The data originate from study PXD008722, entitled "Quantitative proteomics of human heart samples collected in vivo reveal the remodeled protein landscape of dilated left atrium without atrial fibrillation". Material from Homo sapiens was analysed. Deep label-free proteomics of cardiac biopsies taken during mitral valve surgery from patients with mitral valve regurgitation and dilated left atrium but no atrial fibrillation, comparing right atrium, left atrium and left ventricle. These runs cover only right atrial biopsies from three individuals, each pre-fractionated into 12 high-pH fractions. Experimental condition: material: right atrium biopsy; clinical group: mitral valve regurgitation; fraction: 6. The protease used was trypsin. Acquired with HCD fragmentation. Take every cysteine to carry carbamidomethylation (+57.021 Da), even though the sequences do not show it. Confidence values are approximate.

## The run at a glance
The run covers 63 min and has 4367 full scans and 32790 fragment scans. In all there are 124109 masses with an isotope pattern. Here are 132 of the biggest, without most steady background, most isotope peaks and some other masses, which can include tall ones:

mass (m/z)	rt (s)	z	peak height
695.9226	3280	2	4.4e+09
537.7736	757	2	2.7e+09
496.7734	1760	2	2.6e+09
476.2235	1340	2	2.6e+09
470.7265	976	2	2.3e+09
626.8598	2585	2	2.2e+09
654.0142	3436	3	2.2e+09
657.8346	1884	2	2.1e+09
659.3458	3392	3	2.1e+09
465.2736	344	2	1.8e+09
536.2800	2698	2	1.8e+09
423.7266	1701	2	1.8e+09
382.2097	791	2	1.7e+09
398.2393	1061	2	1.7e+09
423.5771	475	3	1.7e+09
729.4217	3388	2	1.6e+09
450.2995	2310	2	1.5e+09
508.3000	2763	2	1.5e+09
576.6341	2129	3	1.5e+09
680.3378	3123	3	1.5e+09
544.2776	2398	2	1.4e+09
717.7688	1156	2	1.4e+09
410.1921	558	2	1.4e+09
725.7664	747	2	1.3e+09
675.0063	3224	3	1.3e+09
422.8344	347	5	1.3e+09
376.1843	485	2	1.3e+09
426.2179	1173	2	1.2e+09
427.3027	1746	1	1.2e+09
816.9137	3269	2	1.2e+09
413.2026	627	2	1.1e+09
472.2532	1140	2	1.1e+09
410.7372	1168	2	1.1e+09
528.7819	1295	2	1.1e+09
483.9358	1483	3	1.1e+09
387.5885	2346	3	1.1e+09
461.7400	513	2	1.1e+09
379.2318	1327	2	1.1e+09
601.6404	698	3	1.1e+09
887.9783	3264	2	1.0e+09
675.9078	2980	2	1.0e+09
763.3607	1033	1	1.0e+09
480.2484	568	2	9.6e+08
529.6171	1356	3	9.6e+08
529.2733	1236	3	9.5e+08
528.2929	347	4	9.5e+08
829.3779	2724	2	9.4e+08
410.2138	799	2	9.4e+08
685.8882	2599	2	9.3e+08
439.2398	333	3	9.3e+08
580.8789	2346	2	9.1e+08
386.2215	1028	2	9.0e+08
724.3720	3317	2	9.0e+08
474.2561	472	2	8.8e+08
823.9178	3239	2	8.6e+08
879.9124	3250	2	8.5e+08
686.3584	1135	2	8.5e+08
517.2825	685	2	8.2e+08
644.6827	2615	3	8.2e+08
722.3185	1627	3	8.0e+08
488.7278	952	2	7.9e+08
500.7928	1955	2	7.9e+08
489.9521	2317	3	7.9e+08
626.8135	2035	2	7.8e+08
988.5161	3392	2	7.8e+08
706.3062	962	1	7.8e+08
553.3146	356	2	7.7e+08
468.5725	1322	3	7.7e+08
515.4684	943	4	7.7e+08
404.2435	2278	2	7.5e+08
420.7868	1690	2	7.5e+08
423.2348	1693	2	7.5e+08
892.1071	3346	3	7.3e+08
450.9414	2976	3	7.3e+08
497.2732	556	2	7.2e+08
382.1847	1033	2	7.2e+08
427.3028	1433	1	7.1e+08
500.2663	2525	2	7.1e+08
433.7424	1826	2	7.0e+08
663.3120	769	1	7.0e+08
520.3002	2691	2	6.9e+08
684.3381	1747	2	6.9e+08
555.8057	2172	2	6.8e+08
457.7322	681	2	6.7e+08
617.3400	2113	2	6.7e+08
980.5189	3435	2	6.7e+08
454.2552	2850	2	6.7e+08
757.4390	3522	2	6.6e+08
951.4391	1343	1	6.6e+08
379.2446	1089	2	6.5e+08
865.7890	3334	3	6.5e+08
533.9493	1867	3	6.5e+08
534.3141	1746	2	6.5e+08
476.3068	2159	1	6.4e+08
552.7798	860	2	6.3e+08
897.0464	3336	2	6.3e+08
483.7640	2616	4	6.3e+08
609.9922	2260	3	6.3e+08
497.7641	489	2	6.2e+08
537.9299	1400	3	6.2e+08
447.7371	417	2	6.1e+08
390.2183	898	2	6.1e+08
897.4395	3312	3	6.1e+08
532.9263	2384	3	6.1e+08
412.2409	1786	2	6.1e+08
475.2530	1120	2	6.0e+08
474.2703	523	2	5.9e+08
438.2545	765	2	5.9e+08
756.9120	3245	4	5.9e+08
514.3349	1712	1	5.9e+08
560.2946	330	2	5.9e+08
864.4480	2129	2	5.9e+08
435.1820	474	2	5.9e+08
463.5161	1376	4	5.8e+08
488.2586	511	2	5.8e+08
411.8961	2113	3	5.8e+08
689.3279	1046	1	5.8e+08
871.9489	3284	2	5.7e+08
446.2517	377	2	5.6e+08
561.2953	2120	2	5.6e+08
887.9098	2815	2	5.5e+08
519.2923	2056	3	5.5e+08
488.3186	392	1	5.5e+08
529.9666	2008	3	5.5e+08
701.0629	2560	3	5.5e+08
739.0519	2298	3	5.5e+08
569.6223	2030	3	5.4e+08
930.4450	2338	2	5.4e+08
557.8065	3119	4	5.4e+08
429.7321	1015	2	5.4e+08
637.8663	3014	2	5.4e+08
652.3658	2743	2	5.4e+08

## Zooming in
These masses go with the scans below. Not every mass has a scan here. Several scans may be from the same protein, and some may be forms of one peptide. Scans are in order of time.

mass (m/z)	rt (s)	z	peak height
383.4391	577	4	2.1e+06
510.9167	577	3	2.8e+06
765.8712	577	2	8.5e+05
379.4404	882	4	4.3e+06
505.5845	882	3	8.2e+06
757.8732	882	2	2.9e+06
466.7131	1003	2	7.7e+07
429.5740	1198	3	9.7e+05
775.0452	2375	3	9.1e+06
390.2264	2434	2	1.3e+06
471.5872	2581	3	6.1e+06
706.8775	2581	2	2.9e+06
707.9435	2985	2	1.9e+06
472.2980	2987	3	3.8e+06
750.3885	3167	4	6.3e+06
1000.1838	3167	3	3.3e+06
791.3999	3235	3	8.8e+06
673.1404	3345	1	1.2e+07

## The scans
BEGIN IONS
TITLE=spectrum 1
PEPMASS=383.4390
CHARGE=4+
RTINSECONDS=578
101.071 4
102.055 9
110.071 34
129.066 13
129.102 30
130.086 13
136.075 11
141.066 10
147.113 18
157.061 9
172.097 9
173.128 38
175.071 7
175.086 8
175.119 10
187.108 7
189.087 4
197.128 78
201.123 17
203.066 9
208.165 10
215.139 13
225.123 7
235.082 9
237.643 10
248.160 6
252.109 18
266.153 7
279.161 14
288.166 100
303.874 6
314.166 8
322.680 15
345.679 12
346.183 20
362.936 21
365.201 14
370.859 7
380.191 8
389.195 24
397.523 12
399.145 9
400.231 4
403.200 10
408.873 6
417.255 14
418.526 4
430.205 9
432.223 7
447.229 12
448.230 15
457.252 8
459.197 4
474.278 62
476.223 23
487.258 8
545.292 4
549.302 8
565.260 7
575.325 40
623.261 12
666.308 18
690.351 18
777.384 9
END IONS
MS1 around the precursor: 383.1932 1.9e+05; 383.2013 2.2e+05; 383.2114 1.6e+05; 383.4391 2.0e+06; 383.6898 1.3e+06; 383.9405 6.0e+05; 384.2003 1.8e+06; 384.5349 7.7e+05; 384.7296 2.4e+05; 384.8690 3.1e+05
Putative peptide: ELNHM[Oxidation]LSDTGNRK (prob. 99%)
Protein: Protein S100-A16 (S100A16, Q96FQ6)
Assignments:
  147.11 y_1 +K
  417.26 y_3 +NR
  474.28 y_4 +G
  237.64 y_4++
  575.33 y_5 +T
  288.17 y_5++
  690.35 y_6 +D
  345.68 y_6++
  777.38 y_7 +S
  389.20 y_7++
  430.21 y_11+++
  129.10 y_1-H2O
  130.09 y_1-NH3
  400.23 y_3-NH3
  457.25 y_4-NH3
  279.16 y_5-H2O++
  380.19 y_7-H2O++
  225.12 b_2-H2O
  476.22 b_4-H2O
  623.26 b_5-H2O
  102.06 a_1
  215.14 a_2
  173.13 internal LS-CO
  175.07 internal SD-CO
  201.12 internal LS
  203.07 internal SD
  252.11 internal NH
  399.15 internal NHM[Oxidation]
  110.07 imm(H)

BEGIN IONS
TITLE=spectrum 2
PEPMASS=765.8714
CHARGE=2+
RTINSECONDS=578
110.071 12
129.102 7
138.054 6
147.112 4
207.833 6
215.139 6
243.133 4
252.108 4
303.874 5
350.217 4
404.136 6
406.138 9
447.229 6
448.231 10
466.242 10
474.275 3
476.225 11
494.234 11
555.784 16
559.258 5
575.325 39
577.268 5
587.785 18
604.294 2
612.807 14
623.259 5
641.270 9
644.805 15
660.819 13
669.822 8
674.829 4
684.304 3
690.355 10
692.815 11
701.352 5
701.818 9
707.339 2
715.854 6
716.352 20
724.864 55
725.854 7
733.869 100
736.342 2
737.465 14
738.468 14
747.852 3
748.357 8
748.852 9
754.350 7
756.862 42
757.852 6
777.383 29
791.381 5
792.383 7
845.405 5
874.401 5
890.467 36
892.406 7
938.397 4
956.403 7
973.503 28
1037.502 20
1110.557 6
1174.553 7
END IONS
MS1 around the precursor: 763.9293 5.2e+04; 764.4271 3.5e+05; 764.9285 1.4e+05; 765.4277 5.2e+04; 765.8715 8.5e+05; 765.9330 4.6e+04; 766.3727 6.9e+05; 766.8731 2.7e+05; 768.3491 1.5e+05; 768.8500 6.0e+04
Same neutral mass as scan 1, in a different charge state and at about the same time. Recurring here: that scan's y_1, y_4, y_5, y_6 and y_7.
Putative peptide: ELNHM[Oxidation]LSDTGNRK (prob. 99%)
Protein: Protein S100-A16 (S100A16, Q96FQ6)
Assignments:
  147.11 y_1 +K
  474.28 y_4 +GNR
  575.33 y_5 +T
  690.36 y_6 +D
  777.38 y_7 +S
  890.47 y_8 +L
  1037.50 y_9 +M[Oxidation]
  1174.55 y_10 +H
  587.79 y_10++
  644.81 y_11++ +N
  701.35 y_12++ +L
  243.13 b_2 +EL
  494.23 b_4 +NH
  641.27 b_5 +M[Oxidation]
  754.35 b_6 +L
  956.40 b_8 +SD
  692.82 b_12++
  129.10 y_1-H2O
  973.50 y_9-CH4SO
  1110.56 y_10-CH4SO
  555.78 y_10-CH4SO++
  612.81 y_11-CH4SO++
  476.23 b_4-H2O
  577.27 b_5-CH4SO
  623.26 b_5-H2O
  736.34 b_6-H2O
  938.40 b_8-H2O
  684.30 b_12-NH3++
  215.14 a_2
  466.24 a_4
  733.87 precursor-CH4SO++
  756.86 precursor-H2O++
  252.11 internal NH
  110.07 imm(H)

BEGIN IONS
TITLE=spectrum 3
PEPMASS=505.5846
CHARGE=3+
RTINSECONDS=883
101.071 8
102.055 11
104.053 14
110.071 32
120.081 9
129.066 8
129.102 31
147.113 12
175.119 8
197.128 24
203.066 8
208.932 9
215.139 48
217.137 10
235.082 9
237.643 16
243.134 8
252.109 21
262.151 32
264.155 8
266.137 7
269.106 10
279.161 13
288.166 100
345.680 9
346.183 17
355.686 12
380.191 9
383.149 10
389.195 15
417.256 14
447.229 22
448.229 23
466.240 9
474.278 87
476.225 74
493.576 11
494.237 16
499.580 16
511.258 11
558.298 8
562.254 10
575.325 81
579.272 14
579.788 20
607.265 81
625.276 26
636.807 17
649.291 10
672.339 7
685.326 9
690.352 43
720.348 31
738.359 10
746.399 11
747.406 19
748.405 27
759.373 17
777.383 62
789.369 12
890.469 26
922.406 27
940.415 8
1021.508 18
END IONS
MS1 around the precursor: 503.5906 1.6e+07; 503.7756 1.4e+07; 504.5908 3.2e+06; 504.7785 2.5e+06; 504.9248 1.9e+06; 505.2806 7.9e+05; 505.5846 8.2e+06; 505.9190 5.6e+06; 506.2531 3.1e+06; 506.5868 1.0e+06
Compared with scan 1, the neutral mass is about 15.99 Da lighter. Recurring here: that scan's y_4, y_4++, y_5, y_5++, y_6, y_6++, y_7 and y_7++.
Putative peptide: ELNHMLSDTGNRK (prob. 99%)
Protein: Protein S100-A16 (S100A16, Q96FQ6)
Assignments:
  147.11 y_1 +K
  417.26 y_3 +NR
  474.28 y_4 +G
  237.64 y_4++
  575.33 y_5 +T
  288.17 y_5++
  690.35 y_6 +D
  345.68 y_6++
  777.38 y_7 +S
  389.20 y_7++
  890.47 y_8 +L
  1021.51 y_9 +M
  511.26 y_9++
  579.79 y_10++ +H
  636.81 y_11++ +N
  243.13 b_2 +EL
  494.24 b_4 +NH
  625.28 b_5 +M
  738.36 b_6 +L
  940.42 b_8 +SD
  129.10 y_1-H2O
  558.30 y_5-NH3
  279.16 y_5-H2O++
  672.34 y_6-H2O
  759.37 y_7-H2O
  380.19 y_7-H2O++
  476.23 b_4-H2O
  607.27 b_5-H2O
  720.35 b_6-H2O
  922.41 b_8-H2O
  102.06 a_1
  215.14 a_2
  466.24 a_4
  499.58 precursor-H2O+++
  203.07 internal SD
  252.11 internal NH
  269.11 internal HM
  383.15 internal NHM
  104.05 imm(M)
  110.07 imm(H)

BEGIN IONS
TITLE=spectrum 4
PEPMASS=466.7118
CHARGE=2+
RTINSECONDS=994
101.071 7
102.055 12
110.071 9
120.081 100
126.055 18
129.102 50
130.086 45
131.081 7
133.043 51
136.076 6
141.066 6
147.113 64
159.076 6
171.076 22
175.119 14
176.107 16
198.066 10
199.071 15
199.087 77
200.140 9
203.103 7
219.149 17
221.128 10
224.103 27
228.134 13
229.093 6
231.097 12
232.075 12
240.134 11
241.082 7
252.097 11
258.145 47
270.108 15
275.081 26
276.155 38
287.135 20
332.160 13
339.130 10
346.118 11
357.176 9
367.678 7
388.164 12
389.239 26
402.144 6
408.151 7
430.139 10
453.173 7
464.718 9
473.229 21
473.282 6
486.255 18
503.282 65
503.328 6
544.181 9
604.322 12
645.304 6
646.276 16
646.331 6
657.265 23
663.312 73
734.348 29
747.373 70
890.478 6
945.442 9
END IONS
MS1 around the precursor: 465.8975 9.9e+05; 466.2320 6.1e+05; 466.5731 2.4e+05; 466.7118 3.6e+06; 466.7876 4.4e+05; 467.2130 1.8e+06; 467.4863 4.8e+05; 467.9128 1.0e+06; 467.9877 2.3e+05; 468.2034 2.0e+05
Putative peptide: [Gln->pyro-Glu]-QSACNLEK (prob. 99%)
Protein: Myosin-9 (MYH9, P35579)
Assignments:
  147.11 y_1 +K
  276.16 y_2 +E
  389.24 y_3 +L
  503.28 y_4 +N
  663.31 y_5 +C
  332.16 y_5++
  734.35 y_6 +A
  367.68 y_6++
  199.07 b_2 +[Gln->pyro-Glu]-QS
  270.11 b_3 +A
  430.14 b_4 +C
  544.18 b_5 +N
  657.27 b_6 +L
  129.10 y_1-H2O
  130.09 y_1-NH3
  258.15 y_2-H2O
  486.26 y_4-NH3
  645.30 y_5-H2O
  252.10 b_3-H2O
  171.08 a_2
  402.14 a_4
  131.08 internal SA-CO
  141.07 internal SA-H2O
  159.08 internal SA
  200.14 internal NL-CO
  228.13 internal NL
  232.08 internal AC
  275.08 internal CN
  346.12 internal ACN
  357.18 internal NLE
  388.16 internal CNL
  101.07 imm(Q)
  102.06 imm(E)
  133.04 imm(C(cam))

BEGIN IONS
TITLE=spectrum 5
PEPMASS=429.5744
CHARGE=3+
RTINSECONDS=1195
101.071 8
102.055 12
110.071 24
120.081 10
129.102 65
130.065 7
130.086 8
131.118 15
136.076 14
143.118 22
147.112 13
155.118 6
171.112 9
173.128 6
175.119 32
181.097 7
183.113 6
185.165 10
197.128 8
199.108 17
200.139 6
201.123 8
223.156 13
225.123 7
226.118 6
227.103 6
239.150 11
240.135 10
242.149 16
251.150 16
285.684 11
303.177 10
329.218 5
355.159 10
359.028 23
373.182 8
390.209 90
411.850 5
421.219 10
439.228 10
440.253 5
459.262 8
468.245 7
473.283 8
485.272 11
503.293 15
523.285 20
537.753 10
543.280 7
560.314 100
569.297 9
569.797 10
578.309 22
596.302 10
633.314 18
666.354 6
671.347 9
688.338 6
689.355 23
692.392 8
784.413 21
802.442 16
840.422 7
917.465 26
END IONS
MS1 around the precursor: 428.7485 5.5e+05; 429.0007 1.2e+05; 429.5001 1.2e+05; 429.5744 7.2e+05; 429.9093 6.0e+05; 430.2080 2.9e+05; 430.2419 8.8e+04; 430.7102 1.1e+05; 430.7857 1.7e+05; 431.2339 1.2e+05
Putative peptide: LQKDLEGLSQR (prob. 99%)
Protein: Myosin-9 (MYH9, P35579)
Assignments:
  175.12 y_1 +R
  303.18 y_2 +Q
  390.21 y_3 +S
  503.29 y_4 +L
  560.31 y_5 +G
  689.36 y_6 +E
  802.44 y_7 +L
  917.47 y_8 +D
  523.29 y_9++ +K
  242.15 b_2 +LQ
  485.27 b_4 +KD
  784.41 b_7 +LEG
  373.18 y_3-NH3
  671.35 y_6-H2O
  578.31 y_10-H2O++
  225.12 b_2-NH3
  468.25 b_4-NH3
  440.25 b_8-H2O++
  143.12 internal GL-CO
  171.11 internal GL
  173.13 internal LS-CO
  183.11 internal LS-H2O
  201.12 internal LS
  101.07 imm(Q)
  102.06 imm(E)

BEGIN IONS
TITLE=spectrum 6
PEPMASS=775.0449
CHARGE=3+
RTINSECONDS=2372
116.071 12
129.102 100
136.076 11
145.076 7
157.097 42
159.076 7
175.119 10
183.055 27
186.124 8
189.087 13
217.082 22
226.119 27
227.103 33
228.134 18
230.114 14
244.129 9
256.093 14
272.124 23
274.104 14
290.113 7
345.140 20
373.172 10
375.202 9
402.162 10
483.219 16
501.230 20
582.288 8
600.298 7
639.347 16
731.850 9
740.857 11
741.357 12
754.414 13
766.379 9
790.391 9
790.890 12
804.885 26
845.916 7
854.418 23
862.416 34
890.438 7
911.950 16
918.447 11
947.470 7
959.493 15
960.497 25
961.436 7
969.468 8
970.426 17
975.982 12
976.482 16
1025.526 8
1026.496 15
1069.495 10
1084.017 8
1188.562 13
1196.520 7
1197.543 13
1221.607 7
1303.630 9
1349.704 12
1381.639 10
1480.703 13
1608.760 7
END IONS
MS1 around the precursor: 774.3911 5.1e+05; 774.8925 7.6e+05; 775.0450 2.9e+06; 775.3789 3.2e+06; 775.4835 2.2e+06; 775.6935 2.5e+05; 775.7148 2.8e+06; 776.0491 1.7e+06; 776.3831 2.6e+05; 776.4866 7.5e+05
Putative peptide: unidentified

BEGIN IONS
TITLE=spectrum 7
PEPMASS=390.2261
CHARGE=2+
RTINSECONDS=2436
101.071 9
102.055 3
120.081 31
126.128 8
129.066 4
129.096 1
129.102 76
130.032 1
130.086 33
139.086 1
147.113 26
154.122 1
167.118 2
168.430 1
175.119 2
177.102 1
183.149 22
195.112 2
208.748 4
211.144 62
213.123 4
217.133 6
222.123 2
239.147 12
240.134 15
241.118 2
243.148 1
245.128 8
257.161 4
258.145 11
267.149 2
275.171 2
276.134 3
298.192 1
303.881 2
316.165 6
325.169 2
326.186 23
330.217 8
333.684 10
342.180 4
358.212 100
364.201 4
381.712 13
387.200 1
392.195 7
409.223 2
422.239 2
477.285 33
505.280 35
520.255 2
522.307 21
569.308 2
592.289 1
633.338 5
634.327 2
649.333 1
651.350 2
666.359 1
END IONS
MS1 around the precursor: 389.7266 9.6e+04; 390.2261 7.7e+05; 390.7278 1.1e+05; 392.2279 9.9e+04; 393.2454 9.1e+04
Putative peptide: KGATKM[Oxidation]K (prob. 80%)
Protein: Proto-oncogene DBL (MCF2, P10911), if the peptide is right
Assignments:
  147.11 y_1 +K
  422.24 y_3 +KM[Oxidation]
  651.35 y_6 +GAT
  257.16 b_3 +KGA
  358.21 b_4 +T
  633.34 b_6 +KM[Oxidation]
  129.10 y_1-H2O
  130.09 y_1-NH3
  505.28 y_4-H2O
  634.33 y_6-NH3
  239.15 b_3-H2O
  240.13 b_3-NH3
  381.71 precursor-NH3++

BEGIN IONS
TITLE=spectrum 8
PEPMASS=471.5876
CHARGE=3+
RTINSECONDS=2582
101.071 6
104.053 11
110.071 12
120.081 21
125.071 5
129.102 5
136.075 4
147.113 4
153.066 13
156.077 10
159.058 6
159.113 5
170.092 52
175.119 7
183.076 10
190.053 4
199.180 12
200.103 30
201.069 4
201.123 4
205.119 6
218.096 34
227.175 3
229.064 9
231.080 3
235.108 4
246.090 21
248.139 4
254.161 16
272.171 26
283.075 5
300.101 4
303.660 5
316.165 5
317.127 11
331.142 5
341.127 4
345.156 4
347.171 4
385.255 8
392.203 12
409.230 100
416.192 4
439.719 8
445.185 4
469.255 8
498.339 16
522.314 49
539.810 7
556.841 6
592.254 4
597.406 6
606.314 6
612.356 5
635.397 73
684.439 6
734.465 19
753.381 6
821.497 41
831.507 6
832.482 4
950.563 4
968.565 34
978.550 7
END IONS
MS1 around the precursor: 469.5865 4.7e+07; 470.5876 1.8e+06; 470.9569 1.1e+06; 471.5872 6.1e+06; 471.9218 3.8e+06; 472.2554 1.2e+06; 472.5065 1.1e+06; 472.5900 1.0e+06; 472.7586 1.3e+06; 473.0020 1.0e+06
Putative peptide: NMAQFSVLLPRH (prob. 99%)
Protein: S-methyl-5'-thioadenosine phosphorylase (MTAP, Q13126)
Assignments:
  156.08 y_1 +H
  409.23 y_3 +PR
  205.12 y_3++
  522.31 y_4 +L
  635.40 y_5 +L
  734.47 y_6 +V
  821.50 y_7 +S
  968.57 y_8 +F
  246.09 b_2 +NM
  317.13 b_3 +A
  445.19 b_4 +Q
  592.25 b_5 +F
  392.20 y_3-NH3
  950.56 y_8-H2O
  539.81 y_9-H2O++
  229.06 b_2-NH3
  300.10 b_3-NH3
  218.10 a_2
  199.18 internal LL-CO
  200.10 internal AQ
  227.18 internal LL
  235.11 internal FS
  254.16 internal PR
  331.14 internal MAQ
  347.17 internal AQF
  101.07 imm(Q)
  104.05 imm(M)
  110.07 imm(H)
  120.08 imm(F)

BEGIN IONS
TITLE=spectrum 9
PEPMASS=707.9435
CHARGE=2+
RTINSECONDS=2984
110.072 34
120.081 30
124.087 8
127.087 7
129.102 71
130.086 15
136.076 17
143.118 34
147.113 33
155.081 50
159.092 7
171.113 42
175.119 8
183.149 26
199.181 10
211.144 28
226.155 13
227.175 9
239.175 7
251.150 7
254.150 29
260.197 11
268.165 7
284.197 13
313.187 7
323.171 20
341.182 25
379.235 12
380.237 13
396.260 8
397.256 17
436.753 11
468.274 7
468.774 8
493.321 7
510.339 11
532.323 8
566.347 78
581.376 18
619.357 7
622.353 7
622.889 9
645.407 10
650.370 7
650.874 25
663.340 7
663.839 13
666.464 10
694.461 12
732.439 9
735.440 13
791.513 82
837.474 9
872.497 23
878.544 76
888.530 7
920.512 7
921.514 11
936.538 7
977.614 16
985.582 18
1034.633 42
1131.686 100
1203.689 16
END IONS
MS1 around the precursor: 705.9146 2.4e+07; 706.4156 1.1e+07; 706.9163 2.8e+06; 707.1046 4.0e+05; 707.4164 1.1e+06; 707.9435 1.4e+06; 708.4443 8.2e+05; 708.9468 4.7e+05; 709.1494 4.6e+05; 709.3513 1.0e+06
Putative peptide: GILPGVSPLALHIK (prob. 99%)
Protein: Inactive phospholipase C-like protein 1 (PLCL1, Q15111)
Assignments:
  147.11 y_1 +K
  260.20 y_2 +I
  397.26 y_3 +H
  510.34 y_4 +L
  581.38 y_5 +A
  694.46 y_6 +L
  791.51 y_7 +P
  396.26 y_7++
  878.54 y_8 +S
  977.61 y_9 +V
  1034.63 y_10 +G
  1131.69 y_11 +P
  566.35 y_11++
  622.89 y_12++ +L
  171.11 b_2 +GI
  284.20 b_3 +L
  129.10 y_1-H2O
  130.09 y_1-NH3
  143.12 a_2
  127.09 internal PG-CO
  155.08 internal PG
  183.15 internal LP-CO
  199.18 internal IL-CO
  211.14 internal LP
  227.18 internal IL
  251.15 internal LH
  254.15 internal PGV
  268.17 internal LPG
  341.18 internal PGVS
  532.32 internal PLALH
  645.41 internal PLALHI
  110.07 imm(H)

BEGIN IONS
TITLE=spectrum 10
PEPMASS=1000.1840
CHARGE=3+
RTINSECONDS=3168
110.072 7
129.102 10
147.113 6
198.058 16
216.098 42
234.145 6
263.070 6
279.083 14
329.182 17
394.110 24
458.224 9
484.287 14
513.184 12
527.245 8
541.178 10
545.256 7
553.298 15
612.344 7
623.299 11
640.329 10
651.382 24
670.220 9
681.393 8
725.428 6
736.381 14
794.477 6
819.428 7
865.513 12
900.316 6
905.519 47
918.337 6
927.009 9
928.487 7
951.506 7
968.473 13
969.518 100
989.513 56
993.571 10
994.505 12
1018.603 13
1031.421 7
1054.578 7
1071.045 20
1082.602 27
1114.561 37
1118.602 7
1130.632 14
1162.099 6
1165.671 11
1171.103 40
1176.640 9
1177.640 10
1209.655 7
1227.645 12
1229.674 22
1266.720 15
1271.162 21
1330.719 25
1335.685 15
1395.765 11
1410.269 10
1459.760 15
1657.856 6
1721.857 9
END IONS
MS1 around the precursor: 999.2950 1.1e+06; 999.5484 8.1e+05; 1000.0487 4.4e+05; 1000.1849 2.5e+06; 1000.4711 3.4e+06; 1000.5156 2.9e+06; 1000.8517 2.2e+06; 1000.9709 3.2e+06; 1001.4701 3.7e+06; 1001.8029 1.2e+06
Putative peptide: TNLESILSYPKDFTCVHQALKGFTTK (prob. 99%)
Protein: Plasma protease C1 inhibitor (SERPING1, P05155)
Assignments:
  147.11 y_1 +K
  553.30 y_5
  681.39 y_6 +K
  794.48 y_7 +L
  865.51 y_8 +A
  993.57 y_9 +Q
  1130.63 y_10 +H
  819.43 y_14++
  989.51 y_17++ +PKD
  1071.05 y_18++ +Y
  1114.56 y_19++ +S
  1171.10 y_20++ +L
  1227.65 y_21++ +I
  1271.16 y_22++ +S
  1335.69 y_23++ +E
  928.49 y_24+++ +L
  216.10 b_2 +TN
  329.18 b_3 +L
  458.22 b_4 +E
  545.26 b_5 +S
  129.10 y_1-H2O
  1162.10 y_20-H2O++
  527.25 b_5-H2O
  640.33 b_6-H2O
  994.51 precursor-NH3+++
  110.07 imm(H)

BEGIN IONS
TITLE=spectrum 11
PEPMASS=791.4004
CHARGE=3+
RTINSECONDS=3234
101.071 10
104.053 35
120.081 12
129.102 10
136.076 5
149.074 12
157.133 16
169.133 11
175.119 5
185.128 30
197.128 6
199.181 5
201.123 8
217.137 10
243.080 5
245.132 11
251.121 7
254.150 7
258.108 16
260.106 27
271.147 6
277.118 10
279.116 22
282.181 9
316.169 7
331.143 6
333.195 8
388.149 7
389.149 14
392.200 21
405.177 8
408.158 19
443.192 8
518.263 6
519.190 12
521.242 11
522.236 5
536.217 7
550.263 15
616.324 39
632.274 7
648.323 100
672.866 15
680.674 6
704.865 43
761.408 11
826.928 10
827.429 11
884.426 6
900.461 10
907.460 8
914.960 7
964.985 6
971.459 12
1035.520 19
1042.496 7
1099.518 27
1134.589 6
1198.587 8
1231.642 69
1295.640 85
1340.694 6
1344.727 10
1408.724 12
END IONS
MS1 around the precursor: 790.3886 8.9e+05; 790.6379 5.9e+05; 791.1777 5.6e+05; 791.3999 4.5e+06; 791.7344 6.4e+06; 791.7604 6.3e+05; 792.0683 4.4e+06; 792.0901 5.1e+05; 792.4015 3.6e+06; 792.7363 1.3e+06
Putative peptide: LAMQEFMILPVGASSFKEAM[Oxidation]R (prob. 99%)
Protein: Beta-enolase (ENO3, P13929)
Assignments:
  175.12 y_1 +R
  522.24 y_4 +EAM[Oxidation]
  884.43 y_7 +SFK
  971.46 y_8 +S
  1042.50 y_9 +A
  1099.52 y_10 +G
  550.26 y_10++
  1198.59 y_11 +V
  1295.64 y_12 +P
  648.32 y_12++
  1408.72 y_13 +L
  704.87 y_13++
  761.41 y_14++ +I
  826.93 y_15++ +M
  900.46 y_16++ +F
  964.99 y_17++ +E
  185.13 b_2 +LA
  316.17 b_3 +M
  907.46 y_8-CH4SO
  1035.52 y_10-CH4SO
  518.26 y_10-CH4SO++
  1134.59 y_11-CH4SO
  1231.64 y_12-CH4SO
  616.32 y_12-CH4SO++
  1344.73 y_13-CH4SO
  672.87 y_13-CH4SO++
  157.13 a_2
  169.13 internal PV-CO
  197.13 internal PV
  217.14 internal MI-CO
  245.13 internal MI
  251.12 internal FM-CO
  254.15 internal PVG
  258.11 internal QE
  260.11 internal MQ
  277.12 internal EF
  279.12 internal FM
  331.14 internal AMQ
  389.15 internal MQE
  392.20 internal FMI
  405.18 internal QEF
  408.16 internal EFM
  521.24 internal EFMI
  536.22 internal MQEF
  101.07 imm(Q)
  104.05 imm(M)
  120.08 imm(F)
  827.43 y_15++ isotope

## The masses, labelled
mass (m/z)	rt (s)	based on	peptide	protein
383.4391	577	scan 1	ELNHM[Oxidation]LSDTGNRK	S100A16
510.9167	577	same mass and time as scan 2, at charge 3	ELNHM[Oxidation]LSDTGNRK	S100A16
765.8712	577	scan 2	ELNHM[Oxidation]LSDTGNRK	S100A16
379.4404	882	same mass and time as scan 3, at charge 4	ELNHMLSDTGNRK	S100A16
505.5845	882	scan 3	ELNHMLSDTGNRK	S100A16
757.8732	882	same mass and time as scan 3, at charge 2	ELNHMLSDTGNRK	S100A16
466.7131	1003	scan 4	[Gln->pyro-Glu]-QSACNLEK	MYH9
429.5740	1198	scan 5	LQKDLEGLSQR	MYH9
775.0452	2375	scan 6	unlabelled	-
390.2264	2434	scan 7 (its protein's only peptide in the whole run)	KGATKM[Oxidation]K (uncertain)	MCF2, if the peptide is right (rests on one peptide)
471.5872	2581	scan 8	NMAQFSVLLPRH	MTAP
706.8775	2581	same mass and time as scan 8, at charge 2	NMAQFSVLLPRH	MTAP
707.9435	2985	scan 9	GILPGVSPLALHIK	PLCL1
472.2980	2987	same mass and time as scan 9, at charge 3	GILPGVSPLALHIK	PLCL1
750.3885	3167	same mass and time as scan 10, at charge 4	TNLESILSYPKDFTCVHQALKGFTTK	SERPING1
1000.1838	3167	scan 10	TNLESILSYPKDFTCVHQALKGFTTK	SERPING1
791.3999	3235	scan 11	LAMQEFMILPVGASSFKEAM[Oxidation]R	ENO3
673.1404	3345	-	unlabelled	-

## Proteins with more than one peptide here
- Scans 4 and 5: 2 peptides of Myosin-9 (MYH9, P35579). These scans cover residues 1390-1400 and 1434-1441 of its 1960 residues.